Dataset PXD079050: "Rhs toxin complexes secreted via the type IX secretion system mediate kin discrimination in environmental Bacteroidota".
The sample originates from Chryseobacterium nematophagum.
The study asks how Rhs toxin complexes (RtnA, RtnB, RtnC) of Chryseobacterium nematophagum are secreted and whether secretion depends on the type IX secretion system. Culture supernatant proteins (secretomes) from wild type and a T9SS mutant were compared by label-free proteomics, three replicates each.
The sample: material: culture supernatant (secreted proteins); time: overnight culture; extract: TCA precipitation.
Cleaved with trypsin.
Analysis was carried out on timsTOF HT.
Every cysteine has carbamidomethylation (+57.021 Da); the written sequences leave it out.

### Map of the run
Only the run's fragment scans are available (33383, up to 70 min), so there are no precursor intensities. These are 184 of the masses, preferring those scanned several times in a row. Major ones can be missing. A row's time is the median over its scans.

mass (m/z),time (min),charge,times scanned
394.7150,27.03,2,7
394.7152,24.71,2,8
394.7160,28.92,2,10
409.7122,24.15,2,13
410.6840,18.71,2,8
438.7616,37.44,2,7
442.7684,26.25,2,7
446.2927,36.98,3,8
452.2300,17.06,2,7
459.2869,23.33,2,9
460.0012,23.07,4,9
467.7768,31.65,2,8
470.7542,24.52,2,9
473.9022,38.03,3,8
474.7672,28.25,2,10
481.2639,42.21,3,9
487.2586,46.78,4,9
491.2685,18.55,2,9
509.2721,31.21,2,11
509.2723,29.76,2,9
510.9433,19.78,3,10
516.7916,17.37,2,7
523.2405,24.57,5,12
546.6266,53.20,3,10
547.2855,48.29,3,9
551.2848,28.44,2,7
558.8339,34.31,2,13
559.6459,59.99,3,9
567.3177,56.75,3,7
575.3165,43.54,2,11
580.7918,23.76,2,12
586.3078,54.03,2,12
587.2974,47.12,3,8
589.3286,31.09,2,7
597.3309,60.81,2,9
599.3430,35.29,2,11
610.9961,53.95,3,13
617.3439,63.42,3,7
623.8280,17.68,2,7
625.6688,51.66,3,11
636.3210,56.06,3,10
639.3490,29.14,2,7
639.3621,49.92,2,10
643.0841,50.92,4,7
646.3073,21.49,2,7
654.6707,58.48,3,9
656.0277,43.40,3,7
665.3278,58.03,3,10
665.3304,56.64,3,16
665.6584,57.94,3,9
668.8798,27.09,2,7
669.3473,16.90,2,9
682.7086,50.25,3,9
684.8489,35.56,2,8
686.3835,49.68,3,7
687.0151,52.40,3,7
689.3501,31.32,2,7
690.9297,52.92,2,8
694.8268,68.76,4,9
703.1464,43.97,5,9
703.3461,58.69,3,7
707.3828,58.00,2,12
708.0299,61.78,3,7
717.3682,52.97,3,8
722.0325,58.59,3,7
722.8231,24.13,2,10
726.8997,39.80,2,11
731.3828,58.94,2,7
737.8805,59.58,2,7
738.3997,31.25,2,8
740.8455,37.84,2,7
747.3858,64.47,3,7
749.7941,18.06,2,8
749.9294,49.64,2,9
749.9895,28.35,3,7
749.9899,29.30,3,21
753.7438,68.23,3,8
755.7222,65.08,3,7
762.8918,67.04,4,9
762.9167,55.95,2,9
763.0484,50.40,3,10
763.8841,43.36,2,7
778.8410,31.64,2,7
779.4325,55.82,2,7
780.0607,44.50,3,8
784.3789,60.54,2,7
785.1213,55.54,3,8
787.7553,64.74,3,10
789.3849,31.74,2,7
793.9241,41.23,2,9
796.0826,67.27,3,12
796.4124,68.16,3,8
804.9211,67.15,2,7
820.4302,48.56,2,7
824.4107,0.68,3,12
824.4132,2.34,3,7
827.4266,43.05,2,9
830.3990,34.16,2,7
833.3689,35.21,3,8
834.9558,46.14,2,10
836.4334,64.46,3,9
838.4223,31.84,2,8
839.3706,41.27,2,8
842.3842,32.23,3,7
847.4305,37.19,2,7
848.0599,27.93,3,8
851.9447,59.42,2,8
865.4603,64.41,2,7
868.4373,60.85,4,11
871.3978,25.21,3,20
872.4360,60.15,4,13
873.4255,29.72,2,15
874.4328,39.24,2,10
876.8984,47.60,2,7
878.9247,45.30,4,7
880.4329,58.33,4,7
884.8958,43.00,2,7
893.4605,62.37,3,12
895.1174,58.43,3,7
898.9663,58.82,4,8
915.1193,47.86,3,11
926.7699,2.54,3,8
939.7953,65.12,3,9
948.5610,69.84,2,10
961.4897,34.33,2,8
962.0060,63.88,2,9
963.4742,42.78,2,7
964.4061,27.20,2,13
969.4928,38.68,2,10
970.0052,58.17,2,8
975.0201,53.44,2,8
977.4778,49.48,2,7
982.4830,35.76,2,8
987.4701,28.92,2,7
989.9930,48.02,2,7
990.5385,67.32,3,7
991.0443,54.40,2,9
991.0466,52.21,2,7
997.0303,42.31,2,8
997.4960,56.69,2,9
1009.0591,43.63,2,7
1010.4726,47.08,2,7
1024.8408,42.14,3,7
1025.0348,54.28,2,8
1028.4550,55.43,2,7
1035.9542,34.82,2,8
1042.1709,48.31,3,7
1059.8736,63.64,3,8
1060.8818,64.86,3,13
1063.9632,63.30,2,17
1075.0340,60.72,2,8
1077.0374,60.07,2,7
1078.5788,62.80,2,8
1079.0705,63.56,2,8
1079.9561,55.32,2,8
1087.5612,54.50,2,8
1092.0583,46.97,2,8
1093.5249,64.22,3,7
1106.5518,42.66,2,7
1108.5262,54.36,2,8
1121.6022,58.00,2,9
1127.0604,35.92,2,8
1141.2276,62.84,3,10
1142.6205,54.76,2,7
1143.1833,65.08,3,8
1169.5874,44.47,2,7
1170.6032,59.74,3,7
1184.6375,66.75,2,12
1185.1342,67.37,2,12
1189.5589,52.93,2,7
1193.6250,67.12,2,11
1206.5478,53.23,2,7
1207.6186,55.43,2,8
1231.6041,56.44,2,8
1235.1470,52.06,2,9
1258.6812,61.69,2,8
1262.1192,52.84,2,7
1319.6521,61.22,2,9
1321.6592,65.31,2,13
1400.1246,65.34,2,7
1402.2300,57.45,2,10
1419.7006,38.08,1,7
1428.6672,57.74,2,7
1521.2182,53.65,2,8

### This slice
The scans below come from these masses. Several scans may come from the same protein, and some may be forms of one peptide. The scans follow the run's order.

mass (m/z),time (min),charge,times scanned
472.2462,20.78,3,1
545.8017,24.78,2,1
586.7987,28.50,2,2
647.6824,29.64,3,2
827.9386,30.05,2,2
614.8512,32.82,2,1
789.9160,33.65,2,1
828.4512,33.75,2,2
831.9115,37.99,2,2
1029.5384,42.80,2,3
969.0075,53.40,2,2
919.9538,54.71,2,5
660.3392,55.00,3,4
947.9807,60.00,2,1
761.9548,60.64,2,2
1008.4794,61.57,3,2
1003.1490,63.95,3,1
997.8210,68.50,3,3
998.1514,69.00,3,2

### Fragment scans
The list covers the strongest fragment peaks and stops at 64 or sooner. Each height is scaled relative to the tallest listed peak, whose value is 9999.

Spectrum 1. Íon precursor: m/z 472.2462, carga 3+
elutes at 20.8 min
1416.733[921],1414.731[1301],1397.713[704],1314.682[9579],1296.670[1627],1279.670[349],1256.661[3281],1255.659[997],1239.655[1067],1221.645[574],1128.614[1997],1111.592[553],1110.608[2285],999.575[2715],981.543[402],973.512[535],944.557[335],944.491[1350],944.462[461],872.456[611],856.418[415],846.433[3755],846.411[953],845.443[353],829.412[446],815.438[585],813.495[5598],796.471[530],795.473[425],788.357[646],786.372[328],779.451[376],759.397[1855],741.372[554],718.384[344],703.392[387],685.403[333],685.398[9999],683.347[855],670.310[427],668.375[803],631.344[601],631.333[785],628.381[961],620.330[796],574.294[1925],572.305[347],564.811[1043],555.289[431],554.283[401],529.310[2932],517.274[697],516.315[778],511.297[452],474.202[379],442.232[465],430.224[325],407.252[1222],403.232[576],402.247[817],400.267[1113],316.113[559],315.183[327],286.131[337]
Best candidate: no reliable match
A peptide near this m/z would explain some peaks: TGEEWKGVEKPR [z=3] - y3 400.267, y4 529.310, y5 628.381, y6 685.398, b7 788.357, y7 813.495, y8 999.575, y9 1128.614, y11 1314.682

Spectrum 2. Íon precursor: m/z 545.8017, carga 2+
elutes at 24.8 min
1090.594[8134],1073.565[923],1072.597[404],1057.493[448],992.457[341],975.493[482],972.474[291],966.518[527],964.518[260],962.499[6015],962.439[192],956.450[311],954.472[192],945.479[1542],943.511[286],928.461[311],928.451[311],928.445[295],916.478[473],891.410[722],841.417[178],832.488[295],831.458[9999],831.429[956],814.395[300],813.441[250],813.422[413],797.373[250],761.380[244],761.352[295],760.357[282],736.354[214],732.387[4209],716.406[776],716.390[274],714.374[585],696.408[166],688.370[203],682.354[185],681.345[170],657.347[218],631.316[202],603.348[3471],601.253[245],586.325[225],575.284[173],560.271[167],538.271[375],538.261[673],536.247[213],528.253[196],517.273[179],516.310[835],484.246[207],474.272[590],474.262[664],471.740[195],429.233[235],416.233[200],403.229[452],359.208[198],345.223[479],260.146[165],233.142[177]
Best candidate: KMVESLVER
ID confidence: 0.99
Peak identities:
1090.594[8134] [parent],1073.565[923] [unassigned],1072.597[404] [unassigned],1057.493[448] [unassigned],992.457[341] [unassigned],975.493[482] [unassigned],972.474[291] [unassigned],966.518[527] [unassigned],964.518[260] [unassigned],962.499[6015] [y8],962.439[192] [unassigned],956.450[311] [unassigned],954.472[192] [unassigned],945.479[1542] [y8-NH3],943.511[286] [unassigned],928.461[311] [unassigned],928.451[311] [unassigned],928.445[295] [unassigned],916.478[473] [b8],891.410[722] [unassigned],841.417[178] [unassigned],832.488[295] [unassigned],831.458[9999] [y7],831.429[956] [unassigned],814.395[300] [unassigned],813.441[250] [y7-H2O],813.422[413] [unassigned],797.373[250] [unassigned],761.380[244] [unassigned],761.352[295] [unassigned],760.357[282] [unassigned],736.354[214] [unassigned],732.387[4209] [y6],716.406[776] [unassigned],716.390[274] [unassigned],714.374[585] [y6-H2O],696.408[166] [unassigned],688.370[203] [b6],682.354[185] [unassigned],681.345[170] [unassigned],657.347[218] [unassigned],631.316[202] [unassigned],603.348[3471] [y5],601.253[245] [unassigned],586.325[225] [y5-NH3],575.284[173] [b5],560.271[167] [unassigned],538.271[375] [unassigned],538.261[673] [unassigned],536.247[213] [unassigned],528.253[196] [unassigned],517.273[179] [unassigned],516.310[835] [y4],484.246[207] [unassigned],474.272[590] [unassigned],474.262[664] [unassigned],471.740[195] [unassigned],429.233[235] [internal-VESL],416.233[200] [y7²⁺],403.229[452] [y3],359.208[198] [b3],345.223[479] [unassigned],260.146[165] [b2],233.142[177] [unassigned]

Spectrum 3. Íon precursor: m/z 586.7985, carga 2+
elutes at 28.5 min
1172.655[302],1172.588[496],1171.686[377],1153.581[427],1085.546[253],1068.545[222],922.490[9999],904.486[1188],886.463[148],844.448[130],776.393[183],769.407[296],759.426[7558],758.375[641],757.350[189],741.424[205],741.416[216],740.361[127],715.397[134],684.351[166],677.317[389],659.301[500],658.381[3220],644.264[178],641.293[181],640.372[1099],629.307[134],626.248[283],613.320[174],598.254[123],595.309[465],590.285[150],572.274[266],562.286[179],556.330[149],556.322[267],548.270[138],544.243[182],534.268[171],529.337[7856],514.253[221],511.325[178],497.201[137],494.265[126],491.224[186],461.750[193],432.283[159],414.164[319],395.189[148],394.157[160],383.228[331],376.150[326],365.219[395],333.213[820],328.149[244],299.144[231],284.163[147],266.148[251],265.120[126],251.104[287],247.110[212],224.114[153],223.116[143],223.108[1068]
Best candidate: SYYTEPVSVK
ID confidence: 0.99
Peak identities:
1172.655[302] [unassigned],1172.588[496] [parent],1171.686[377] [unassigned],1153.581[427] [unassigned],1085.546[253] [y9],1068.545[222] [unassigned],922.490[9999] [y8],904.486[1188] [y8-H2O],886.463[148] [unassigned],844.448[130] [unassigned],776.393[183] [unassigned],769.407[296] [unassigned],759.426[7558] [y7],758.375[641] [unassigned],757.350[189] [unassigned],741.424[205] [unassigned],741.416[216] [y7-H2O],740.361[127] [unassigned],715.397[134] [unassigned],684.351[166] [unassigned],677.317[389] [unassigned],659.301[500] [unassigned],658.381[3220] [y6],644.264[178] [b5],641.293[181] [unassigned],640.372[1099] [y6-H2O],629.307[134] [unassigned],626.248[283] [b5-H2O],613.320[174] [unassigned],598.254[123] [unassigned],595.309[465] [unassigned],590.285[150] [unassigned],572.274[266] [unassigned],562.286[179] [unassigned],556.330[149] [unassigned],556.322[267] [unassigned],548.270[138] [unassigned],544.243[182] [unassigned],534.268[171] [unassigned],529.337[7856] [y5],514.253[221] [unassigned],511.325[178] [y5-H2O],497.201[137] [b4-H2O],494.265[126] [unassigned],491.224[186] [unassigned],461.750[193] [y8²⁺],432.283[159] [y4],414.164[319] [b3],395.189[148] [unassigned],394.157[160] [unassigned],383.228[331] [internal-PVSV],376.150[326] [unassigned],365.219[395] [unassigned],333.213[820] [y3],328.149[244] [internal-TEP],299.144[231] [unassigned],284.163[147] [internal-PVS],266.148[251] [internal-PVS-H2O],265.120[126] [internal-YT],251.104[287] [b2],247.110[212] [internal-YT-H2O],224.114[153] [unassigned],223.116[143] [unassigned],223.108[1068] [a2]

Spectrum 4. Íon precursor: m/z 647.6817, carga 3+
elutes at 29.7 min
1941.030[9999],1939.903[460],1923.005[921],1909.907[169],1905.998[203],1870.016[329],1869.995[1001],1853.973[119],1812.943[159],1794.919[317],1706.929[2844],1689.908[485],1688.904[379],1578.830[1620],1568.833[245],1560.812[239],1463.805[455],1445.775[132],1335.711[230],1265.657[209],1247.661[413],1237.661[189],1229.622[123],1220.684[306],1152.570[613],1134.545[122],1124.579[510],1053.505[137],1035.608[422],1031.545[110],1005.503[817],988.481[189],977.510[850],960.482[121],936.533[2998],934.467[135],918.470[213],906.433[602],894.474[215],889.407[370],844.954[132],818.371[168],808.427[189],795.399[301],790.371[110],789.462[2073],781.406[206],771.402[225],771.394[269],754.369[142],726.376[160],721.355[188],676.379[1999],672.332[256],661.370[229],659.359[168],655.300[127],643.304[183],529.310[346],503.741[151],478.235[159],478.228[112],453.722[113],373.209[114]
Best candidate: AYKDKDGQVFLFRPEK
ID confidence: 0.99
Peak identities:
1941.030[9999] [parent],1939.903[460] [unassigned],1923.005[921] [unassigned],1909.907[169] [unassigned],1905.998[203] [unassigned],1870.016[329] [unassigned],1869.995[1001] [y15],1853.973[119] [unassigned],1812.943[159] [unassigned],1794.919[317] [b15],1706.929[2844] [y14],1689.908[485] [y14-NH3],1688.904[379] [y14-H2O],1578.830[1620] [y13],1568.833[245] [b13],1560.812[239] [y13-H2O],1463.805[455] [y12],1445.775[132] [unassigned],1335.711[230] [y11],1265.657[209] [b11],1247.661[413] [unassigned],1237.661[189] [a11],1229.622[123] [unassigned],1220.684[306] [y10],1152.570[613] [b10],1134.545[122] [unassigned],1124.579[510] [a10],1053.505[137] [unassigned],1035.608[422] [y8],1031.545[110] [unassigned],1005.503[817] [b9],988.481[189] [b9-NH3],977.510[850] [a9],960.482[121] [unassigned],936.533[2998] [y7],934.467[135] [unassigned],918.470[213] [unassigned],906.433[602] [b8],894.474[215] [unassigned],889.407[370] [b8-NH3],844.954[132] [y14-H2O²⁺],818.371[168] [unassigned],808.427[189] [unassigned],795.399[301] [unassigned],790.371[110] [unassigned],789.462[2073] [y6],781.406[206] [y13-NH3²⁺],771.402[225] [unassigned],771.394[269] [unassigned],754.369[142] [unassigned],726.376[160] [unassigned],721.355[188] [b6],676.379[1999] [y5],672.332[256] [unassigned],661.370[229] [unassigned],659.359[168] [y5-NH3],655.300[127] [unassigned],643.304[183] [unassigned],529.310[346] [y4],503.741[151] [unassigned],478.235[159] [unassigned],478.228[112] [b4],453.722[113] [b8²⁺],373.209[114] [y3]

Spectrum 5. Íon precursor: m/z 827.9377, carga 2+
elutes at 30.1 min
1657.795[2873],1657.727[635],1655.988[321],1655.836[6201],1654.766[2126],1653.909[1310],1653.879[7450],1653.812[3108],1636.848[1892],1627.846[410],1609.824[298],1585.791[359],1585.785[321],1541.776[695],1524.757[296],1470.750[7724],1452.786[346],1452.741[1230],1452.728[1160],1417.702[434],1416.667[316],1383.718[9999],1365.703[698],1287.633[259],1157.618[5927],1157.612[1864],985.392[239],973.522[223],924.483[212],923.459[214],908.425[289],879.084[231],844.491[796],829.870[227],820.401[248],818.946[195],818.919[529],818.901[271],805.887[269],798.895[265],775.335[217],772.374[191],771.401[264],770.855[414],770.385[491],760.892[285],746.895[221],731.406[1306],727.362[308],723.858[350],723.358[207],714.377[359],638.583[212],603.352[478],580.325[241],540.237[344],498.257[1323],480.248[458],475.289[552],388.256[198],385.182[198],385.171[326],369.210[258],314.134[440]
Best candidate: IASPEPSEIQQSQIK
ID confidence: 0.99
Peak identities:
1657.795[2873] [unassigned],1657.727[635] [unassigned],1655.988[321] [unassigned],1655.836[6201] [unassigned],1654.766[2126] [unassigned],1653.909[1310] [unassigned],1653.879[7450] [unassigned],1653.812[3108] [unassigned],1636.848[1892] [unassigned],1627.846[410] [unassigned],1609.824[298] [unassigned],1585.791[359] [unassigned],1585.785[321] [unassigned],1541.776[695] [y14],1524.757[296] [y14-NH3],1470.750[7724] [y13],1452.786[346] [unassigned],1452.741[1230] [unassigned],1452.728[1160] [y13-H2O],1417.702[434] [unassigned],1416.667[316] [unassigned],1383.718[9999] [y12],1365.703[698] [y12-H2O],1287.633[259] [unassigned],1157.618[5927] [y10],1157.612[1864] [unassigned],985.392[239] [unassigned],973.522[223] [unassigned],924.483[212] [unassigned],923.459[214] [unassigned],908.425[289] [unassigned],879.084[231] [unassigned],844.491[796] [y7],829.870[227] [unassigned],820.401[248] [unassigned],818.946[195] [unassigned],818.919[529] [unassigned],818.901[271] [unassigned],805.887[269] [unassigned],798.895[265] [unassigned],775.335[217] [unassigned],772.374[191] [unassigned],771.401[264] [y14²⁺],770.855[414] [unassigned],770.385[491] [unassigned],760.892[285] [unassigned],746.895[221] [unassigned],731.406[1306] [y6],727.362[308] [y13-NH3²⁺],723.858[350] [unassigned],723.358[207] [unassigned],714.377[359] [y6-NH3],638.583[212] [unassigned],603.352[478] [y5],580.325[241] [unassigned],540.237[344] [unassigned],498.257[1323] [b5],480.248[458] [b5-H2O],475.289[552] [y4],388.256[198] [y3],385.182[198] [unassigned],385.171[326] [internal-ASPE],369.210[258] [b4],314.134[440] [internal-SPE]

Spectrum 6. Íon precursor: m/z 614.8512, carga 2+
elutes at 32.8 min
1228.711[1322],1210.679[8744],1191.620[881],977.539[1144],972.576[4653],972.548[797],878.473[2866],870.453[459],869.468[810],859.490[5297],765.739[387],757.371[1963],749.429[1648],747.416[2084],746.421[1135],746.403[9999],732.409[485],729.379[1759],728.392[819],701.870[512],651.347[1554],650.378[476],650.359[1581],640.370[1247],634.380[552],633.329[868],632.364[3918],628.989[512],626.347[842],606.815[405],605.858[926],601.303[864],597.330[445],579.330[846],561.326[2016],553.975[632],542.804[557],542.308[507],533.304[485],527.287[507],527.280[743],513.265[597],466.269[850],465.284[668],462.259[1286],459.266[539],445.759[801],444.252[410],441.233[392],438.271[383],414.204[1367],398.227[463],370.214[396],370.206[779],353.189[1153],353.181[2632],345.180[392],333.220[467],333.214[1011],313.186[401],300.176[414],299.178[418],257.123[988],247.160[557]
Best candidate: QQLINAVEVSK
ID confidence: 0.99
Peak identities:
1228.711[1322] [unassigned],1210.679[8744] [unassigned],1191.620[881] [unassigned],977.539[1144] [b9-H2O],972.576[4653] [y9],972.548[797] [unassigned],878.473[2866] [b8-H2O],870.453[459] [unassigned],869.468[810] [unassigned],859.490[5297] [y8],765.739[387] [unassigned],757.371[1963] [unassigned],749.429[1648] [b7-H2O],747.416[2084] [unassigned],746.421[1135] [unassigned],746.403[9999] [y7],732.409[485] [unassigned],729.379[1759] [y7-NH3],728.392[819] [y7-H2O],701.870[512] [unassigned],651.347[1554] [b6-NH3],650.378[476] [unassigned],650.359[1581] [b6-H2O],640.370[1247] [unassigned],634.380[552] [unassigned],633.329[868] [unassigned],632.364[3918] [y6],628.989[512] [unassigned],626.347[842] [unassigned],606.815[405] [unassigned],605.858[926] [unassigned],601.303[864] [unassigned],597.330[445] [b5],579.330[846] [b5-H2O],561.326[2016] [y5],553.975[632] [unassigned],542.804[557] [unassigned],542.308[507] [y10-NH3²⁺],533.304[485] [unassigned],527.287[507] [unassigned],527.280[743] [unassigned],513.265[597] [unassigned],466.269[850] [b4-NH3],465.284[668] [b4-H2O],462.259[1286] [y4],459.266[539] [unassigned],445.759[801] [unassigned],444.252[410] [y4-H2O],441.233[392] [unassigned],438.271[383] [unassigned],414.204[1367] [unassigned],398.227[463] [unassigned],370.214[396] [unassigned],370.206[779] [b3],353.189[1153] [unassigned],353.181[2632] [b3-NH3],345.180[392] [unassigned],333.220[467] [unassigned],333.214[1011] [y3],313.186[401] [unassigned],300.176[414] [unassigned],299.178[418] [unassigned],257.123[988] [b2],247.160[557] [unassigned]

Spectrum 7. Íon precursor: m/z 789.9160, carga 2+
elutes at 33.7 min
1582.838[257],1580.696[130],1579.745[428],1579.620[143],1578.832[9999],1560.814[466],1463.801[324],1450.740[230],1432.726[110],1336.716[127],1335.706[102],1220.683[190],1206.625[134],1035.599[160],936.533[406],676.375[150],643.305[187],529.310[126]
Against scan 4, this peptide measures about 362.21 Da lighter. The peaks in common include scan 4's y4, y5, y7, y8, y10, y11 and y12. Moved by the same mass: that scan's b9 to 643.305 (b6 here), b13 to 1206.625 (b10 here), b15 to 1432.726 (b12 here).
Best candidate: DKDGQVFLFRPEK
ID confidence: 0.90
Peak identities:
1582.838[257] [unassigned],1580.696[130] [unassigned],1579.745[428] [unassigned],1579.620[143] [unassigned],1578.832[9999] [parent],1560.814[466] [unassigned],1463.801[324] [y12],1450.740[230] [unassigned],1432.726[110] [b12],1336.716[127] [y11 M+1],1335.706[102] [y11],1220.683[190] [y10],1206.625[134] [b10],1035.599[160] [y8],936.533[406] [y7],676.375[150] [y5],643.305[187] [b6],529.310[126] [y4]

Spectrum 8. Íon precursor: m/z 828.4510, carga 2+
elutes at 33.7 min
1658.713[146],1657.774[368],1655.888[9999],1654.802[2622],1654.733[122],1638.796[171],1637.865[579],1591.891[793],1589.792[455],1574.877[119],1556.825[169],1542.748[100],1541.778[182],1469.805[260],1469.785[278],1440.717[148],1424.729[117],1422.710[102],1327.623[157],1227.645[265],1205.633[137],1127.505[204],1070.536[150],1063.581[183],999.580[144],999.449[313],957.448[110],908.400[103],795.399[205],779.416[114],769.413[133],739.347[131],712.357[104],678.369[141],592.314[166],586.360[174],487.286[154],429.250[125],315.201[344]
Best candidate: VSNKYM[Oxidation]FAIVATPAK
ID confidence: 0.90
Peak identities:
1658.713[146] [unassigned],1657.774[368] [unassigned],1655.888[9999] [parent],1654.802[2622] [unassigned],1654.733[122] [unassigned],1638.796[171] [unassigned],1637.865[579] [unassigned],1591.891[793] [unassigned],1589.792[455] [unassigned],1574.877[119] [unassigned],1556.825[169] [y14],1542.748[100] [unassigned],1541.778[182] [unassigned],1469.805[260] [unassigned],1469.785[278] [y13],1440.717[148] [unassigned],1424.729[117] [unassigned],1422.710[102] [unassigned],1327.623[157] [unassigned],1227.645[265] [y11],1205.633[137] [unassigned],1127.505[204] [unassigned],1070.536[150] [b9],1063.581[183] [unassigned],999.580[144] [unassigned],999.449[313] [unassigned],957.448[110] [b8],908.400[103] [unassigned],795.399[205] [unassigned],779.416[114] [unassigned],769.413[133] [unassigned],739.347[131] [b6],712.357[104] [unassigned],678.369[141] [y12²⁺],592.314[166] [b5],586.360[174] [y6],487.286[154] [y5],429.250[125] [b4],315.201[344] [y3]

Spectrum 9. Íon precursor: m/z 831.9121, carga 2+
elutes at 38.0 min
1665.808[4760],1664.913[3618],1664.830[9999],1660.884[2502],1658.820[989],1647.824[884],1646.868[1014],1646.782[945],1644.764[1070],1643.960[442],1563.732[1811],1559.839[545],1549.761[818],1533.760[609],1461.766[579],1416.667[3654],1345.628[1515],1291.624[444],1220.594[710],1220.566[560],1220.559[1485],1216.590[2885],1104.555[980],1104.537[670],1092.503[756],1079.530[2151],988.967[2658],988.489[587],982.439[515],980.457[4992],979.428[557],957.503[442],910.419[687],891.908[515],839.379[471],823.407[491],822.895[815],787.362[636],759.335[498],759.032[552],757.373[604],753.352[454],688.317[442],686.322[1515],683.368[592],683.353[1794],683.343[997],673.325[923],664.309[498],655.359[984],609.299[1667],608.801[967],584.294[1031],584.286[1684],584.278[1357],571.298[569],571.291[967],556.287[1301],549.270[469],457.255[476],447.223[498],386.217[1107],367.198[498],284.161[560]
Best candidate: VFAEHVFFDNAPNR
ID confidence: 0.99
Peak identities:
1665.808[4760] [unassigned],1664.913[3618] [unassigned],1664.830[9999] [unassigned],1660.884[2502] [unassigned],1658.820[989] [unassigned],1647.824[884] [unassigned],1646.868[1014] [unassigned],1646.782[945] [unassigned],1644.764[1070] [unassigned],1643.960[442] [unassigned],1563.732[1811] [y13],1559.839[545] [unassigned],1549.761[818] [unassigned],1533.760[609] [unassigned],1461.766[579] [unassigned],1416.667[3654] [y12],1345.628[1515] [y11],1291.624[444] [unassigned],1220.594[710] [unassigned],1220.566[560] [unassigned],1220.559[1485] [unassigned],1216.590[2885] [y10],1104.555[980] [unassigned],1104.537[670] [unassigned],1092.503[756] [b9],1079.530[2151] [y9],988.967[2658] [unassigned],988.489[587] [unassigned],982.439[515] [unassigned],980.457[4992] [y8],979.428[557] [unassigned],957.503[442] [unassigned],910.419[687] [unassigned],891.908[515] [unassigned],839.379[471] [unassigned],823.407[491] [parent-NH3²⁺],822.895[815] [parent-H2O²⁺],787.362[636] [unassigned],759.335[498] [unassigned],759.032[552] [unassigned],757.373[604] [unassigned],753.352[454] [unassigned],688.317[442] [unassigned],686.322[1515] [y6],683.368[592] [unassigned],683.353[1794] [b6],683.343[997] [unassigned],673.325[923] [y11²⁺],664.309[498] [y11-H2O²⁺],655.359[984] [a6],609.299[1667] [unassigned],608.801[967] [y10²⁺],584.294[1031] [unassigned],584.286[1684] [b5],584.278[1357] [unassigned],571.298[569] [y5],571.291[967] [unassigned],556.287[1301] [a5],549.270[469] [unassigned],457.255[476] [y4],447.223[498] [b4],386.217[1107] [y3],367.198[498] [unassigned],284.161[560] [unassigned]

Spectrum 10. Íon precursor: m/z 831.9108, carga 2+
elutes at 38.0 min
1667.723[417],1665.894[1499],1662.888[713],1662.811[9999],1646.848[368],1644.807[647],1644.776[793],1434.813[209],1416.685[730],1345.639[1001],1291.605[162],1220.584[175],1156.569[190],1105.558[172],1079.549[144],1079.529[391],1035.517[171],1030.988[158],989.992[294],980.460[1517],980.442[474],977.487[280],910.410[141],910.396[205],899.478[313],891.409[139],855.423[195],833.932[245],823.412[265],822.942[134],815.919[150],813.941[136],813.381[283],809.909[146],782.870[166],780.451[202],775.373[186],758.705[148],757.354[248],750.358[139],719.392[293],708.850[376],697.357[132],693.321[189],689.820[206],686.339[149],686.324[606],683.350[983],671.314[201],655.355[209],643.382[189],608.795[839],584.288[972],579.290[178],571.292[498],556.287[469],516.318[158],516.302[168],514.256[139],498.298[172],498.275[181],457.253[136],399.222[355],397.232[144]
The same precursor as scan 9 and at about the same time. Recurring here: that scan's y4, y5, y6, y8, y9, y10²⁺, y11 and y12.
Best candidate: VFAEHVFFDNAPNR
ID confidence: 0.99
Peak identities:
1667.723[417] [unassigned],1665.894[1499] [unassigned],1662.888[713] [unassigned],1662.811[9999] [parent],1646.848[368] [unassigned],1644.807[647] [unassigned],1644.776[793] [unassigned],1434.813[209] [unassigned],1416.685[730] [y12],1345.639[1001] [y11],1291.605[162] [unassigned],1220.584[175] [unassigned],1156.569[190] [unassigned],1105.558[172] [unassigned],1079.549[144] [unassigned],1079.529[391] [y9],1035.517[171] [unassigned],1030.988[158] [unassigned],989.992[294] [unassigned],980.460[1517] [y8],980.442[474] [unassigned],977.487[280] [b8],910.410[141] [unassigned],910.396[205] [unassigned],899.478[313] [unassigned],891.409[139] [unassigned],855.423[195] [unassigned],833.932[245] [unassigned],823.412[265] [unassigned],822.942[134] [unassigned],815.919[150] [unassigned],813.941[136] [unassigned],813.381[283] [unassigned],809.909[146] [unassigned],782.870[166] [unassigned],780.451[202] [unassigned],775.373[186] [unassigned],758.705[148] [unassigned],757.354[248] [unassigned],750.358[139] [unassigned],719.392[293] [unassigned],708.850[376] [y12²⁺],697.357[132] [unassigned],693.321[189] [unassigned],689.820[206] [unassigned],686.339[149] [unassigned],686.324[606] [y6],683.350[983] [b6],671.314[201] [unassigned],655.355[209] [a6],643.382[189] [unassigned],608.795[839] [y10²⁺],584.288[972] [b5],579.290[178] [unassigned],571.292[498] [y5],556.287[469] [a5],516.318[158] [unassigned],516.302[168] [unassigned],514.256[139] [unassigned],498.298[172] [unassigned],498.275[181] [unassigned],457.253[136] [y4],399.222[355] [unassigned],397.232[144] [unassigned]

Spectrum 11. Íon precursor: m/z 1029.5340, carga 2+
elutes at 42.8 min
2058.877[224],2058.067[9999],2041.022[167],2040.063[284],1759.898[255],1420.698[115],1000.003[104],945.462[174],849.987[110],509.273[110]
Best candidate: NAIINIQSMKDNVELAER
ID confidence: 0.60
Peak identities:
2058.877[224] [unassigned],2058.067[9999] [parent],2041.022[167] [unassigned],2040.063[284] [unassigned],1759.898[255] [y15],1420.698[115] [unassigned],1000.003[104] [unassigned],945.462[174] [y8],849.987[110] [unassigned],509.273[110] [b5-NH3]

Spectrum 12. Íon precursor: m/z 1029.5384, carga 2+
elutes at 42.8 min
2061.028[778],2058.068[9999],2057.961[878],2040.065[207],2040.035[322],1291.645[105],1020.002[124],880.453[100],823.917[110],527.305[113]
Best candidate: NAIINIQSMKDNVELAER
ID confidence: 0.60
Peak identities:
2061.028[778] [unassigned],2058.068[9999] [parent],2057.961[878] [unassigned],2040.065[207] [unassigned],2040.035[322] [unassigned],1291.645[105] [y11],1020.002[124] [unassigned],880.453[100] [y15²⁺],823.917[110] [y14²⁺],527.305[113] [unassigned]

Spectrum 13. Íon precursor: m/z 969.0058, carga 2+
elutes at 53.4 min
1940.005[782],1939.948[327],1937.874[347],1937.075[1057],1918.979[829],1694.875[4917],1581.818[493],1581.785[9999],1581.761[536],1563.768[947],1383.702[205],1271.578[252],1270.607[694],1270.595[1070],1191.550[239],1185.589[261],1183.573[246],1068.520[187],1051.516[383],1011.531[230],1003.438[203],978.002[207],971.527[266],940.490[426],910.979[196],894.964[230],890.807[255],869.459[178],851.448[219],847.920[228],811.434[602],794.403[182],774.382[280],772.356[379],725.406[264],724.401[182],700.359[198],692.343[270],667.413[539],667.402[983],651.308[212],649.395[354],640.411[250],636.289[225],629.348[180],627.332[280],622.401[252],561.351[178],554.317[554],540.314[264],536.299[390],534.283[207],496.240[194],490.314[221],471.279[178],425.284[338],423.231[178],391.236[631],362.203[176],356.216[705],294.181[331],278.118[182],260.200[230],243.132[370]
Best candidate: LELPTISDQESYAVMLK
ID confidence: 0.99
Peak identities:
1940.005[782] [unassigned],1939.948[327] [unassigned],1937.874[347] [unassigned],1937.075[1057] [unassigned],1918.979[829] [unassigned],1694.875[4917] [y15],1581.818[493] [unassigned],1581.785[9999] [y14],1581.761[536] [unassigned],1563.768[947] [y14-H2O],1383.702[205] [y12],1271.578[252] [unassigned],1270.607[694] [unassigned],1270.595[1070] [y11],1191.550[239] [unassigned],1185.589[261] [unassigned],1183.573[246] [y10],1068.520[187] [y9],1051.516[383] [y9-NH3],1011.531[230] [unassigned],1003.438[203] [unassigned],978.002[207] [unassigned],971.527[266] [unassigned],940.490[426] [y8],910.979[196] [unassigned],894.964[230] [unassigned],890.807[255] [unassigned],869.459[178] [b8],851.448[219] [b8-H2O],847.920[228] [unassigned],811.434[602] [y7],794.403[182] [y7-NH3],774.382[280] [unassigned],772.356[379] [unassigned],725.406[264] [unassigned],724.401[182] [y6],700.359[198] [unassigned],692.343[270] [y12²⁺],667.413[539] [unassigned],667.402[983] [b6],651.308[212] [unassigned],649.395[354] [b6-H2O],640.411[250] [unassigned],636.289[225] [unassigned],629.348[180] [unassigned],627.332[280] [unassigned],622.401[252] [unassigned],561.351[178] [y5],554.317[554] [b5],540.314[264] [unassigned],536.299[390] [b5-H2O],534.283[207] [unassigned],496.240[194] [unassigned],490.314[221] [y4],471.279[178] [unassigned],425.284[338] [unassigned],423.231[178] [unassigned],391.236[631] [y3],362.203[176] [unassigned],356.216[705] [b3],294.181[331] [unassigned],278.118[182] [unassigned],260.200[230] [y2],243.132[370] [b2]

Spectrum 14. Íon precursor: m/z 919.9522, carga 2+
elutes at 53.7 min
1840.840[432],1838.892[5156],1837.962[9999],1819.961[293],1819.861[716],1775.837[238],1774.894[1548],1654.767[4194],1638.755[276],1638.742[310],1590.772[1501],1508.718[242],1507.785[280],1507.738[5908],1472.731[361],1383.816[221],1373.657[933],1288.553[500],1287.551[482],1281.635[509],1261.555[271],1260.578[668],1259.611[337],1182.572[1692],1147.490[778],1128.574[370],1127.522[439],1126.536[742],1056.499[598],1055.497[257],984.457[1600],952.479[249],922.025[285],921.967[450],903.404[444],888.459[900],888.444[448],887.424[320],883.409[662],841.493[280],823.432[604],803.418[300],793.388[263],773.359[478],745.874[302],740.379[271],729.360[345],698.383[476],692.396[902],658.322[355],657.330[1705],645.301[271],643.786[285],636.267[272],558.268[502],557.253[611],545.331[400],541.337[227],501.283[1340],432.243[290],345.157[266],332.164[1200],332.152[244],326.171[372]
Best candidate: LAM[Oxidation]PEVTEEMFLDGLK
ID confidence: 0.99
Peak identities:
1840.840[432] [unassigned],1838.892[5156] [parent],1837.962[9999] [unassigned],1819.961[293] [unassigned],1819.861[716] [unassigned],1775.837[238] [unassigned],1774.894[1548] [unassigned],1654.767[4194] [y14],1638.755[276] [unassigned],1638.742[310] [unassigned],1590.772[1501] [y14-CH4SO],1508.718[242] [unassigned],1507.785[280] [unassigned],1507.738[5908] [y13],1472.731[361] [unassigned],1383.816[221] [unassigned],1373.657[933] [unassigned],1288.553[500] [unassigned],1287.551[482] [unassigned],1281.635[509] [y11],1261.555[271] [unassigned],1260.578[668] [unassigned],1259.611[337] [unassigned],1182.572[1692] [y10],1147.490[778] [b10],1128.574[370] [unassigned],1127.522[439] [unassigned],1126.536[742] [unassigned],1056.499[598] [unassigned],1055.497[257] [unassigned],984.457[1600] [unassigned],952.479[249] [y8],922.025[285] [unassigned],921.967[450] [unassigned],903.404[444] [unassigned],888.459[900] [unassigned],888.444[448] [unassigned],887.424[320] [b8],883.409[662] [unassigned],841.493[280] [unassigned],823.432[604] [y7],803.418[300] [unassigned],793.388[263] [unassigned],773.359[478] [unassigned],745.874[302] [unassigned],740.379[271] [b7-H2O],729.360[345] [unassigned],698.383[476] [unassigned],692.396[902] [y6],658.322[355] [unassigned],657.330[1705] [b6],645.301[271] [unassigned],643.786[285] [unassigned],636.267[272] [unassigned],558.268[502] [b5],557.253[611] [unassigned],545.331[400] [y5],541.337[227] [unassigned],501.283[1340] [unassigned],432.243[290] [y4],345.157[266] [unassigned],332.164[1200] [b3],332.152[244] [unassigned],326.171[372] [internal-PEV]

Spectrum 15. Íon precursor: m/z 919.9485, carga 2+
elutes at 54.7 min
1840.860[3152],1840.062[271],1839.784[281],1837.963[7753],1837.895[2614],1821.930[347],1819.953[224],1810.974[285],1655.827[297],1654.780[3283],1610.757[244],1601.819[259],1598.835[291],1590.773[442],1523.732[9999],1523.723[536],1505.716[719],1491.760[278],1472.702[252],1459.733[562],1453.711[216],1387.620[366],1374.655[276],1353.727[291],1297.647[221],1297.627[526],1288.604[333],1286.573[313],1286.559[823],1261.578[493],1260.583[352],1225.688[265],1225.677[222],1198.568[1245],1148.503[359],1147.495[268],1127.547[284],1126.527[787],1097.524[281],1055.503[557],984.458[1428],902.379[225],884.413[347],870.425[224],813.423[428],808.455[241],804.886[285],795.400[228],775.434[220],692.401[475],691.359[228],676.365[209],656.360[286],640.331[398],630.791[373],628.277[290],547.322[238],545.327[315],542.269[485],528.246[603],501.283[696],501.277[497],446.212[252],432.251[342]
The same precursor as scan 14. A modification may sit on another residue here, which would move the fragments between the two sites. The peaks in common include that scan's b10, y4, y5, y6 and y14.
Best candidate: LAMPEVTEEM[Oxidation]FLDGLK
ID confidence: 0.99
Peak identities:
1840.860[3152] [unassigned],1840.062[271] [unassigned],1839.784[281] [unassigned],1837.963[7753] [unassigned],1837.895[2614] [unassigned],1821.930[347] [unassigned],1819.953[224] [unassigned],1810.974[285] [unassigned],1655.827[297] [unassigned],1654.780[3283] [y14],1610.757[244] [unassigned],1601.819[259] [unassigned],1598.835[291] [unassigned],1590.773[442] [y14-CH4SO],1523.732[9999] [y13],1523.723[536] [unassigned],1505.716[719] [y13-H2O],1491.760[278] [unassigned],1472.702[252] [unassigned],1459.733[562] [y13-CH4SO],1453.711[216] [unassigned],1387.620[366] [unassigned],1374.655[276] [unassigned],1353.727[291] [unassigned],1297.647[221] [unassigned],1297.627[526] [y11],1288.604[333] [unassigned],1286.573[313] [unassigned],1286.559[823] [unassigned],1261.578[493] [unassigned],1260.583[352] [unassigned],1225.688[265] [unassigned],1225.677[222] [unassigned],1198.568[1245] [y10],1148.503[359] [b10 M+1],1147.495[268] [b10],1127.547[284] [unassigned],1126.527[787] [unassigned],1097.524[281] [y9],1055.503[557] [unassigned],984.458[1428] [unassigned],902.379[225] [unassigned],884.413[347] [unassigned],870.425[224] [unassigned],813.423[428] [unassigned],808.455[241] [unassigned],804.886[285] [unassigned],795.400[228] [unassigned],775.434[220] [y7-CH4SO],692.401[475] [y6],691.359[228] [unassigned],676.365[209] [unassigned],656.360[286] [unassigned],640.331[398] [unassigned],630.791[373] [unassigned],628.277[290] [unassigned],547.322[238] [unassigned],545.327[315] [y5],542.269[485] [b5],528.246[603] [unassigned],501.283[696] [unassigned],501.277[497] [unassigned],446.212[252] [unassigned],432.251[342] [y4]

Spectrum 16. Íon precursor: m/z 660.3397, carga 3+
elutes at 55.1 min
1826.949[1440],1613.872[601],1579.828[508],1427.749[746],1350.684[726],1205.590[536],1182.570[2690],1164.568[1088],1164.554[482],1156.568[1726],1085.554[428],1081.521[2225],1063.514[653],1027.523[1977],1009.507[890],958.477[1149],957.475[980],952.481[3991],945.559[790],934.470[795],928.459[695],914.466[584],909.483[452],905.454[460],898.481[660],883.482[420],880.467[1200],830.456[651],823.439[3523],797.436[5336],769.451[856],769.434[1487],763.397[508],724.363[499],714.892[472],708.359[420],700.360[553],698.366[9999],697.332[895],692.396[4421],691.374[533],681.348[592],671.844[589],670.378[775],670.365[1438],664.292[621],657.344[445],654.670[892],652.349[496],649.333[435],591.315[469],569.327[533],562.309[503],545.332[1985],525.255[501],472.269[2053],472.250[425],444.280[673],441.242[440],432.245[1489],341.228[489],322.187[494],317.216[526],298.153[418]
Compared with scan 14, this peptide measures about 140.11 Da heavier. The peaks in common include scan 14's y4, y5, y6, y7, y8 and y10. Shifted by that mass: that scan's b3 to 472.269 (b4 here), b5 to 698.366 (b6 here), b6 to 797.436 (b7 here), b8 to 1027.523 (b9 here).
Best candidate: RLAMPEVTEEMFLDGLK
ID confidence: 0.99
Peak identities:
1826.949[1440] [unassigned],1613.872[601] [unassigned],1579.828[508] [unassigned],1427.749[746] [unassigned],1350.684[726] [unassigned],1205.590[536] [unassigned],1182.570[2690] [y10],1164.568[1088] [unassigned],1164.554[482] [y10-H2O],1156.568[1726] [b10],1085.554[428] [unassigned],1081.521[2225] [y9],1063.514[653] [y9-H2O],1027.523[1977] [b9],1009.507[890] [b9-H2O],958.477[1149] [unassigned],957.475[980] [unassigned],952.481[3991] [y8],945.559[790] [unassigned],934.470[795] [y8-H2O],928.459[695] [unassigned],914.466[584] [unassigned],909.483[452] [unassigned],905.454[460] [unassigned],898.481[660] [b8],883.482[420] [unassigned],880.467[1200] [b8-H2O],830.456[651] [unassigned],823.439[3523] [y7],797.436[5336] [b7],769.451[856] [unassigned],769.434[1487] [a7],763.397[508] [unassigned],724.363[499] [unassigned],714.892[472] [unassigned],708.359[420] [unassigned],700.360[553] [unassigned],698.366[9999] [b6],697.332[895] [y12-NH3²⁺],692.396[4421] [y6],691.374[533] [unassigned],681.348[592] [unassigned],671.844[589] [unassigned],670.378[775] [unassigned],670.365[1438] [a6],664.292[621] [unassigned],657.344[445] [unassigned],654.670[892] [unassigned],652.349[496] [unassigned],649.333[435] [unassigned],591.315[469] [unassigned],569.327[533] [b5],562.309[503] [unassigned],545.332[1985] [y5],525.255[501] [unassigned],472.269[2053] [b4],472.250[425] [unassigned],444.280[673] [unassigned],441.242[440] [unassigned],432.245[1489] [y4],341.228[489] [b3],322.187[494] [unassigned],317.216[526] [y3],298.153[418] [unassigned]

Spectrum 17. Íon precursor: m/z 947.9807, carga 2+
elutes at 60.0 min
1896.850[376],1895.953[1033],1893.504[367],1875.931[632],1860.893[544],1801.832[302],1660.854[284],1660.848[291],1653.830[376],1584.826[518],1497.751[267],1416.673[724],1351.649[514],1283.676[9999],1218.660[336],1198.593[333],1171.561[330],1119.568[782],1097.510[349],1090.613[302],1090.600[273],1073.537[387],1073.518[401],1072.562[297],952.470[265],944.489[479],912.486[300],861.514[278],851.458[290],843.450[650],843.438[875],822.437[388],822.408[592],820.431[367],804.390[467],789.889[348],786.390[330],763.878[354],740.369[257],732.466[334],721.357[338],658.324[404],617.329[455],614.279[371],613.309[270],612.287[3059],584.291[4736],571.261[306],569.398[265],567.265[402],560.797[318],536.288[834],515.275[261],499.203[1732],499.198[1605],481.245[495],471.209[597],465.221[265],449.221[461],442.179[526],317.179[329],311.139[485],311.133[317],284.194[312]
Best candidate: FYMGIPIETPIELEDK
ID confidence: 0.90
Peak identities:
1896.850[376] [unassigned],1895.953[1033] [unassigned],1893.504[367] [unassigned],1875.931[632] [unassigned],1860.893[544] [unassigned],1801.832[302] [unassigned],1660.854[284] [unassigned],1660.848[291] [unassigned],1653.830[376] [unassigned],1584.826[518] [y14],1497.751[267] [unassigned],1416.673[724] [unassigned],1351.649[514] [unassigned],1283.676[9999] [y11],1218.660[336] [unassigned],1198.593[333] [unassigned],1171.561[330] [unassigned],1119.568[782] [unassigned],1097.510[349] [unassigned],1090.613[302] [unassigned],1090.600[273] [unassigned],1073.537[387] [y9],1073.518[401] [unassigned],1072.562[297] [unassigned],952.470[265] [unassigned],944.489[479] [y8],912.486[300] [unassigned],861.514[278] [unassigned],851.458[290] [unassigned],843.450[650] [y7],843.438[875] [unassigned],822.437[388] [unassigned],822.408[592] [unassigned],820.431[367] [unassigned],804.390[467] [unassigned],789.889[348] [unassigned],786.390[330] [unassigned],763.878[354] [unassigned],740.369[257] [unassigned],732.466[334] [unassigned],721.357[338] [unassigned],658.324[404] [unassigned],617.329[455] [unassigned],614.279[371] [unassigned],613.309[270] [unassigned],612.287[3059] [b5],584.291[4736] [a5],571.261[306] [unassigned],569.398[265] [unassigned],567.265[402] [unassigned],560.797[318] [unassigned],536.288[834] [unassigned],515.275[261] [unassigned],499.203[1732] [b4],499.198[1605] [unassigned],481.245[495] [unassigned],471.209[597] [a4],465.221[265] [internal-YMGI],449.221[461] [unassigned],442.179[526] [b3],317.179[329] [unassigned],311.139[485] [b2],311.133[317] [unassigned],284.194[312] [unassigned]

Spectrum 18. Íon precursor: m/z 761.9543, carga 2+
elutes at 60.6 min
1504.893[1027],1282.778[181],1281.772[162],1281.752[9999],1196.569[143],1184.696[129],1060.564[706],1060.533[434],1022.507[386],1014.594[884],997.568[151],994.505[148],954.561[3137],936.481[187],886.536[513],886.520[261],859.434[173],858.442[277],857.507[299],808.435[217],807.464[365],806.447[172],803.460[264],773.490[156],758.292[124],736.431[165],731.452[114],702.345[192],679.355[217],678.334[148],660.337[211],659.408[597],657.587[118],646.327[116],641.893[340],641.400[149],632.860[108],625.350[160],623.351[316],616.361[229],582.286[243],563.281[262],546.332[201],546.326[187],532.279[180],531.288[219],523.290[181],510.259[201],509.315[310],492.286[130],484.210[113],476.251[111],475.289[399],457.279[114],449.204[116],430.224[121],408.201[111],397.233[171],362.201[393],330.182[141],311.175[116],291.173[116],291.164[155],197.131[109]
Best candidate: QIPGIQNIIAIASGK
ID confidence: 0.99
Peak identities:
1504.893[1027] [unassigned],1282.778[181] [unassigned],1281.772[162] [unassigned],1281.752[9999] [y13],1196.569[143] [unassigned],1184.696[129] [y12],1060.564[706] [unassigned],1060.533[434] [unassigned],1022.507[386] [unassigned],1014.594[884] [y10],997.568[151] [y10-NH3],994.505[148] [unassigned],954.561[3137] [unassigned],936.481[187] [unassigned],886.536[513] [y9],886.520[261] [unassigned],859.434[173] [unassigned],858.442[277] [unassigned],857.507[299] [unassigned],808.435[217] [unassigned],807.464[365] [unassigned],806.447[172] [unassigned],803.460[264] [unassigned],773.490[156] [unassigned],758.292[124] [unassigned],736.431[165] [unassigned],731.452[114] [unassigned],702.345[192] [unassigned],679.355[217] [unassigned],678.334[148] [unassigned],660.337[211] [unassigned],659.408[597] [y7],657.587[118] [unassigned],646.327[116] [unassigned],641.893[340] [unassigned],641.400[149] [y7-H2O],632.860[108] [y13-NH3²⁺],625.350[160] [unassigned],623.351[316] [internal-PGIQNI],616.361[229] [unassigned],582.286[243] [unassigned],563.281[262] [unassigned],546.332[201] [unassigned],546.326[187] [y6],532.279[180] [unassigned],531.288[219] [unassigned],523.290[181] [unassigned],510.259[201] [unassigned],509.315[310] [b5],492.286[130] [b5-NH3],484.210[113] [unassigned],476.251[111] [unassigned],475.289[399] [y5],457.279[114] [y5-H2O],449.204[116] [unassigned],430.224[121] [unassigned],408.201[111] [unassigned],397.233[171] [unassigned],362.201[393] [y4],330.182[141] [unassigned],311.175[116] [unassigned],291.173[116] [unassigned],291.164[155] [y3],197.131[109] [unassigned]

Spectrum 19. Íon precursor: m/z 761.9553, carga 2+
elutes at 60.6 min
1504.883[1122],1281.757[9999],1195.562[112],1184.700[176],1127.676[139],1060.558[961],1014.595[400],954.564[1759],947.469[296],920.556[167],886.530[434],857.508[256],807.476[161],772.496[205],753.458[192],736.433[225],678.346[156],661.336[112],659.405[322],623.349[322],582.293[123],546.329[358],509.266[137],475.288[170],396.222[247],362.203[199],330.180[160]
Same precursor as scan 18 and at about the same time. The peaks in common include scan 18's y4, y5, y6, y7, y9, y10, y12 and y13.
Best candidate: QIPGIQNIIAIASGK
ID confidence: 0.99
Peak identities:
1504.883[1122] [unassigned],1281.757[9999] [y13],1195.562[112] [unassigned],1184.700[176] [y12],1127.676[139] [y11],1060.558[961] [unassigned],1014.595[400] [y10],954.564[1759] [unassigned],947.469[296] [unassigned],920.556[167] [unassigned],886.530[434] [y9],857.508[256] [unassigned],807.476[161] [unassigned],772.496[205] [y8],753.458[192] [unassigned],736.433[225] [unassigned],678.346[156] [unassigned],661.336[112] [unassigned],659.405[322] [y7],623.349[322] [internal-PGIQNI],582.293[123] [unassigned],546.329[358] [y6],509.266[137] [unassigned],475.288[170] [y5],396.222[247] [b4],362.203[199] [y4],330.180[160] [unassigned]

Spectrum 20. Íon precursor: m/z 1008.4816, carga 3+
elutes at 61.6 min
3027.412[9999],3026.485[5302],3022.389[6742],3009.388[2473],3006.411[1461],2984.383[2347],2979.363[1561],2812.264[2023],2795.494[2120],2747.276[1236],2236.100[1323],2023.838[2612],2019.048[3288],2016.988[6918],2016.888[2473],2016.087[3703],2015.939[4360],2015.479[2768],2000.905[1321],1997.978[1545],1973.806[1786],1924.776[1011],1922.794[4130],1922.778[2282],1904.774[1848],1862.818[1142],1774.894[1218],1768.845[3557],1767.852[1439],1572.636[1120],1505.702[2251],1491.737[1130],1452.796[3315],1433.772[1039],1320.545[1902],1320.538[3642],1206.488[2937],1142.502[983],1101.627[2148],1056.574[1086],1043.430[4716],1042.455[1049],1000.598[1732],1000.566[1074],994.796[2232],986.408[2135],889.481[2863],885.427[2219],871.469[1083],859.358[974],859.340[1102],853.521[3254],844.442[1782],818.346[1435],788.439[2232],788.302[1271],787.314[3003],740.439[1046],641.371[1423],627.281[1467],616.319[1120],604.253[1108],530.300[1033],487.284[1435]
Best candidate: LVPYGPLLFTPAMM[Oxidation]GVNYGQACFEGM[Oxidation]K
ID confidence: 0.55
Could also be: LVPYGPLLFTPAM[Oxidation]MGVNYGQACFEGM[Oxidation]K (0.35)
The fragments leave the site open.
Peak identities (best match):
3027.412[9999] [unassigned],3026.485[5302] [unassigned],3022.389[6742] [unassigned],3009.388[2473] [unassigned],3006.411[1461] [unassigned],2984.383[2347] [unassigned],2979.363[1561] [unassigned],2812.264[2023] [unassigned],2795.494[2120] [unassigned],2747.276[1236] [y25-CH4SO],2236.100[1323] [unassigned],2023.838[2612] [y18],2019.048[3288] [unassigned],2016.988[6918] [unassigned],2016.888[2473] [unassigned],2016.087[3703] [unassigned],2015.939[4360] [unassigned],2015.479[2768] [unassigned],2000.905[1321] [unassigned],1997.978[1545] [unassigned],1973.806[1786] [unassigned],1924.776[1011] [unassigned],1922.794[4130] [y17],1922.778[2282] [unassigned],1904.774[1848] [y17-H2O],1862.818[1142] [unassigned],1774.894[1218] [unassigned],1768.845[3557] [unassigned],1767.852[1439] [unassigned],1572.636[1120] [unassigned],1505.702[2251] [unassigned],1491.737[1130] [unassigned],1452.796[3315] [unassigned],1433.772[1039] [unassigned],1320.545[1902] [unassigned],1320.538[3642] [y11],1206.488[2937] [y10],1142.502[983] [y20²⁺],1101.627[2148] [b10],1056.574[1086] [unassigned],1043.430[4716] [y9],1042.455[1049] [unassigned],1000.598[1732] [b9],1000.566[1074] [unassigned],994.796[2232] [unassigned],986.408[2135] [y8],889.481[2863] [unassigned],885.427[2219] [unassigned],871.469[1083] [unassigned],859.358[974] [unassigned],859.340[1102] [unassigned],853.521[3254] [b8],844.442[1782] [unassigned],818.346[1435] [unassigned],788.439[2232] [unassigned],788.302[1271] [unassigned],787.314[3003] [y6],740.439[1046] [b7],641.371[1423] [internal-PYGPLL],627.281[1467] [y5],616.319[1120] [unassigned],604.253[1108] [unassigned],530.300[1033] [b5],487.284[1435] [unassigned]

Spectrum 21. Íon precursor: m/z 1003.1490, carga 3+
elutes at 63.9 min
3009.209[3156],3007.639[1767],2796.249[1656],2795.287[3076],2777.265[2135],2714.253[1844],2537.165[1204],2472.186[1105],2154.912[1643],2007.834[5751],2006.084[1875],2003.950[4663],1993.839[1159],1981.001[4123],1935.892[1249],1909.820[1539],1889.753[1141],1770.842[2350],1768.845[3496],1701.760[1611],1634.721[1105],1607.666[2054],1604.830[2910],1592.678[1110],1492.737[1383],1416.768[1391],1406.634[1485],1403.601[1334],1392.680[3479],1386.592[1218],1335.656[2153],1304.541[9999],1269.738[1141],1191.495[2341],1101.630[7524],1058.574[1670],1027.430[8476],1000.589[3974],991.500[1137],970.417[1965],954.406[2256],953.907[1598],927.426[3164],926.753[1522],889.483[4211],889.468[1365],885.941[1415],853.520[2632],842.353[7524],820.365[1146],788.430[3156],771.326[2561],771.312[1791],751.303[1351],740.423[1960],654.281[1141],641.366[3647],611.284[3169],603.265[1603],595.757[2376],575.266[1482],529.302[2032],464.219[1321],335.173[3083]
Best candidate: LVPYGPLLFTPAMM[Oxidation]GVNYGQACFEGMK
ID confidence: 0.70
Could also be: LVPYGPLLFTPAM[Oxidation]MGVNYGQACFEGMK (0.30)
The fragments leave the site open.
Peak identities (best match):
3009.209[3156] [unassigned],3007.639[1767] [unassigned],2796.249[1656] [unassigned],2795.287[3076] [y25],2777.265[2135] [y25-H2O],2714.253[1844] [unassigned],2537.165[1204] [unassigned],2472.186[1105] [unassigned],2154.912[1643] [y19],2007.834[5751] [y18],2006.084[1875] [unassigned],2003.950[4663] [unassigned],1993.839[1159] [unassigned],1981.001[4123] [b18],1935.892[1249] [unassigned],1909.820[1539] [unassigned],1889.753[1141] [y17-NH3],1770.842[2350] [unassigned],1768.845[3496] [unassigned],1701.760[1611] [unassigned],1634.721[1105] [unassigned],1607.666[2054] [y14],1604.830[2910] [b15],1592.678[1110] [unassigned],1492.737[1383] [unassigned],1416.768[1391] [unassigned],1406.634[1485] [unassigned],1403.601[1334] [y12],1392.680[3479] [unassigned],1386.592[1218] [y12-NH3],1335.656[2153] [unassigned],1304.541[9999] [y11],1269.738[1141] [b12],1191.495[2341] [unassigned],1101.630[7524] [b10],1058.574[1670] [unassigned],1027.430[8476] [y9],1000.589[3974] [b9],991.500[1137] [unassigned],970.417[1965] [y8],954.406[2256] [y17²⁺ M+1],953.907[1598] [y17²⁺],927.426[3164] [unassigned],926.753[1522] [unassigned],889.483[4211] [unassigned],889.468[1365] [unassigned],885.941[1415] [unassigned],853.520[2632] [b8],842.353[7524] [y7],820.365[1146] [unassigned],788.430[3156] [unassigned],771.326[2561] [unassigned],771.312[1791] [y6],751.303[1351] [unassigned],740.423[1960] [b7],654.281[1141] [unassigned],641.366[3647] [internal-PYGPLL],611.284[3169] [y5],603.265[1603] [internal-PAMM[Oxidation]GV],595.757[2376] [y10²⁺],575.266[1482] [unassigned],529.302[2032] [unassigned],464.219[1321] [y4],335.173[3083] [y3]

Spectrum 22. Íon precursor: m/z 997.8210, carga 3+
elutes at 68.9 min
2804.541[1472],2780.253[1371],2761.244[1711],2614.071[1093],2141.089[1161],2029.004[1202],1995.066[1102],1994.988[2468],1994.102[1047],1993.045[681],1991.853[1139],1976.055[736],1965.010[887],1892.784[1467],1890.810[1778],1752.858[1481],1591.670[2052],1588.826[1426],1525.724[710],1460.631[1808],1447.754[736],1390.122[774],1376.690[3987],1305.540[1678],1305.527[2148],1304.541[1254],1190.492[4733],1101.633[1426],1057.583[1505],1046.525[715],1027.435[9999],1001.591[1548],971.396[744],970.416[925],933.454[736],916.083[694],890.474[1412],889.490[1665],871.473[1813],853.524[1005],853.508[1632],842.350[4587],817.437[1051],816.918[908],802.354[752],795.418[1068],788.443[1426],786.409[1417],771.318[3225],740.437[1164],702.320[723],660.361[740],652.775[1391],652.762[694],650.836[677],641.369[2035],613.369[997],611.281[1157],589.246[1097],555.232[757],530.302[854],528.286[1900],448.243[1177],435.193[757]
Best candidate: LVPYGPLLFTPAMMGVNYGQACFEGMK
ID confidence: 0.99
Peak identities:
2804.541[1472] [unassigned],2780.253[1371] [unassigned],2761.244[1711] [y25-H2O],2614.071[1093] [unassigned],2141.089[1161] [unassigned],2029.004[1202] [unassigned],1995.066[1102] [unassigned],1994.988[2468] [unassigned],1994.102[1047] [unassigned],1993.045[681] [unassigned],1991.853[1139] [y18],1976.055[736] [unassigned],1965.010[887] [b18],1892.784[1467] [unassigned],1890.810[1778] [y17],1752.858[1481] [unassigned],1591.670[2052] [y14],1588.826[1426] [b15],1525.724[710] [unassigned],1460.631[1808] [y13],1447.754[736] [unassigned],1390.122[774] [y25²⁺],1376.690[3987] [unassigned],1305.540[1678] [y11 M+1],1305.527[2148] [unassigned],1304.541[1254] [y11],1190.492[4733] [y10],1101.633[1426] [b10],1057.583[1505] [unassigned],1046.525[715] [unassigned],1027.435[9999] [y9],1001.591[1548] [unassigned],971.396[744] [unassigned],970.416[925] [y8],933.454[736] [unassigned],916.083[694] [unassigned],890.474[1412] [unassigned],889.490[1665] [unassigned],871.473[1813] [unassigned],853.524[1005] [b8],853.508[1632] [unassigned],842.350[4587] [y7],817.437[1051] [unassigned],816.918[908] [unassigned],802.354[752] [unassigned],795.418[1068] [unassigned],788.443[1426] [unassigned],786.409[1417] [unassigned],771.318[3225] [y6],740.437[1164] [b7],702.320[723] [y12²⁺],660.361[740] [unassigned],652.775[1391] [y11²⁺],652.762[694] [unassigned],650.836[677] [unassigned],641.369[2035] [internal-PYGPLL],613.369[997] [unassigned],611.281[1157] [y5],589.246[1097] [unassigned],555.232[757] [unassigned],530.302[854] [b5],528.286[1900] [internal-PYGPL],448.243[1177] [unassigned],435.193[757] [unassigned]

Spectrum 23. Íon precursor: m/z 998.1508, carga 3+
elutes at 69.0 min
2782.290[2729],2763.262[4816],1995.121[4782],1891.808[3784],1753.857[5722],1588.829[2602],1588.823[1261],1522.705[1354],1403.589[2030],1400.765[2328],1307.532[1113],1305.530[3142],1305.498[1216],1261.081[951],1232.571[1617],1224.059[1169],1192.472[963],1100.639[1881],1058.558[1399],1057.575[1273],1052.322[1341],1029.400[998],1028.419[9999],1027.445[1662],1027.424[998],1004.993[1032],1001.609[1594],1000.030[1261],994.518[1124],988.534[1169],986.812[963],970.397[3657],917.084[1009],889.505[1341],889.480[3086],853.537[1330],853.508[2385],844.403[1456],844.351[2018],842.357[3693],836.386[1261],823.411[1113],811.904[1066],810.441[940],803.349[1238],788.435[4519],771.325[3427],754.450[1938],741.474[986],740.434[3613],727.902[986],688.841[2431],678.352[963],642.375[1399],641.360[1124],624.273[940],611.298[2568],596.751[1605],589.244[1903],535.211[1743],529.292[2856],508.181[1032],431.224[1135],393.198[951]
Against scan 22, this peptide measures about 0.99 Da heavier. Shared peaks include that scan's b7, b8, b15, y6 and y7. Moved by the same mass: scan 22's y9 to 1028.419, y11 to 1305.530, y17 to 1891.808.
Best candidate: LVPYGPLLFTPAMMGVNYGQ[Deamidated]ACFEGMK
ID confidence: 0.70
Could also be: LVPYGPLLFTPAMMGVN[Deamidated]YGQACFEGMK (0.15)
The fragments leave the site open.
Peak identities (best match):
2782.290[2729] [unassigned],2763.262[4816] [y25-NH3],1995.121[4782] [unassigned],1891.808[3784] [y17],1753.857[5722] [unassigned],1588.829[2602] [b15],1588.823[1261] [unassigned],1522.705[1354] [unassigned],1403.589[2030] [unassigned],1400.765[2328] [b13],1307.532[1113] [unassigned],1305.530[3142] [y11],1305.498[1216] [unassigned],1261.081[951] [unassigned],1232.571[1617] [unassigned],1224.059[1169] [unassigned],1192.472[963] [unassigned],1100.639[1881] [unassigned],1058.558[1399] [unassigned],1057.575[1273] [unassigned],1052.322[1341] [unassigned],1029.400[998] [unassigned],1028.419[9999] [y9],1027.445[1662] [unassigned],1027.424[998] [unassigned],1004.993[1032] [unassigned],1001.609[1594] [unassigned],1000.030[1261] [unassigned],994.518[1124] [unassigned],988.534[1169] [unassigned],986.812[963] [unassigned],970.397[3657] [unassigned],917.084[1009] [unassigned],889.505[1341] [unassigned],889.480[3086] [unassigned],853.537[1330] [unassigned],853.508[2385] [b8],844.403[1456] [unassigned],844.351[2018] [unassigned],842.357[3693] [y7],836.386[1261] [unassigned],823.411[1113] [unassigned],811.904[1066] [unassigned],810.441[940] [unassigned],803.349[1238] [unassigned],788.435[4519] [unassigned],771.325[3427] [y6],754.450[1938] [unassigned],741.474[986] [unassigned],740.434[3613] [b7],727.902[986] [unassigned],688.841[2431] [unassigned],678.352[963] [unassigned],642.375[1399] [unassigned],641.360[1124] [unassigned],624.273[940] [unassigned],611.298[2568] [y5],596.751[1605] [unassigned],589.244[1903] [unassigned],535.211[1743] [unassigned],529.292[2856] [unassigned],508.181[1032] [unassigned],431.224[1135] [unassigned],393.198[951] [unassigned]

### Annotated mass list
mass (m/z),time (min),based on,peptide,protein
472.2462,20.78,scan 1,not assigned,-
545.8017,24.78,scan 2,KMVESLVER,Iron-sulfur cluster carrier protein (A0A3M7LCY6)
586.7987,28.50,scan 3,SYYTEPVSVK,Branched-chain-amino-acid aminotransferase (A0A3M7LCS0)
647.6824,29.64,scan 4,AYKDKDGQVFLFRPEK,Branched-chain-amino-acid aminotransferase (A0A3M7LCS0)
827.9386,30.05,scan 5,IASPEPSEIQQSQIK,Iron-sulfur cluster carrier protein (A0A3M7LCY6)
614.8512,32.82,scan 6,QQLINAVEVSK,TolC family protein (A0A3M7L6L6)
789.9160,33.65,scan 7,DKDGQVFLFRPEK,Branched-chain-amino-acid aminotransferase (A0A3M7LCS0)
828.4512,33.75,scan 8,VSNKYM[Oxidation]FAIVATPAK,Branched-chain-amino-acid aminotransferase (A0A3M7LCS0)
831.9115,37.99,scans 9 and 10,VFAEHVFFDNAPNR,T9SS C-terminal target domain-containing protein (A0A3M7L785)
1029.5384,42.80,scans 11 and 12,NAIINIQSMKDNVELAER (uncertain),"TolC family protein (A0A3M7L6L6), if the peptide is right"
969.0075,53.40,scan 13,LELPTISDQESYAVMLK,Branched-chain-amino-acid aminotransferase (A0A3M7LCS0)
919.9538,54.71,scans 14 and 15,LAM[Oxidation]PEVTEEMFLDGLK,Branched-chain-amino-acid aminotransferase (A0A3M7LCS0)
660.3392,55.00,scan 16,RLAMPEVTEEMFLDGLK,Branched-chain-amino-acid aminotransferase (A0A3M7LCS0)
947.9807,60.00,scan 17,FYMGIPIETPIELEDK,TolC family protein (A0A3M7L6L6)
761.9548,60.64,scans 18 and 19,QIPGIQNIIAIASGK,Iron-sulfur cluster carrier protein (A0A3M7LCY6)
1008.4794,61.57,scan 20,LVPYGPLLFTPAMM[Oxidation]GVNYGQACFEGM[Oxidation]K (site uncertain),Branched-chain-amino-acid aminotransferase (A0A3M7LCS0)
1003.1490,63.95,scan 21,LVPYGPLLFTPAMM[Oxidation]GVNYGQACFEGMK (site uncertain),Branched-chain-amino-acid aminotransferase (A0A3M7LCS0)
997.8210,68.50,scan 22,LVPYGPLLFTPAMMGVNYGQACFEGMK,Branched-chain-amino-acid aminotransferase (A0A3M7LCS0)
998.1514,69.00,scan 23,LVPYGPLLFTPAMMGVNYGQ[Deamidated]ACFEGMK (site uncertain),Branched-chain-amino-acid aminotransferase (A0A3M7LCS0)

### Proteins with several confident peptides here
- Scans 2, 5, 18 and 19: 3 peptides of Iron-sulfur cluster carrier protein (D1632_06995, A0A3M7LCY6). These scans cover residues 69-83, 86-100 and 337-345 of its 368 residues.
- Scans 3, 4, 7, 8, 13, 14, 15, 16, 20, 21, 22 and 23: 8 peptides of Branched-chain-amino-acid aminotransferase (D1632_09780, A0A3M7LCS0). These scans cover residues 44-86, 97-113, 148-172 and 312-328 of its 357 residues.
- Scans 6 and 17: 2 peptides of TolC family protein (D1632_12130, A0A3M7L6L6). These scans cover residues 217-227 and 232-247 of its 455 residues. Scans 11 and 12 may belong here too.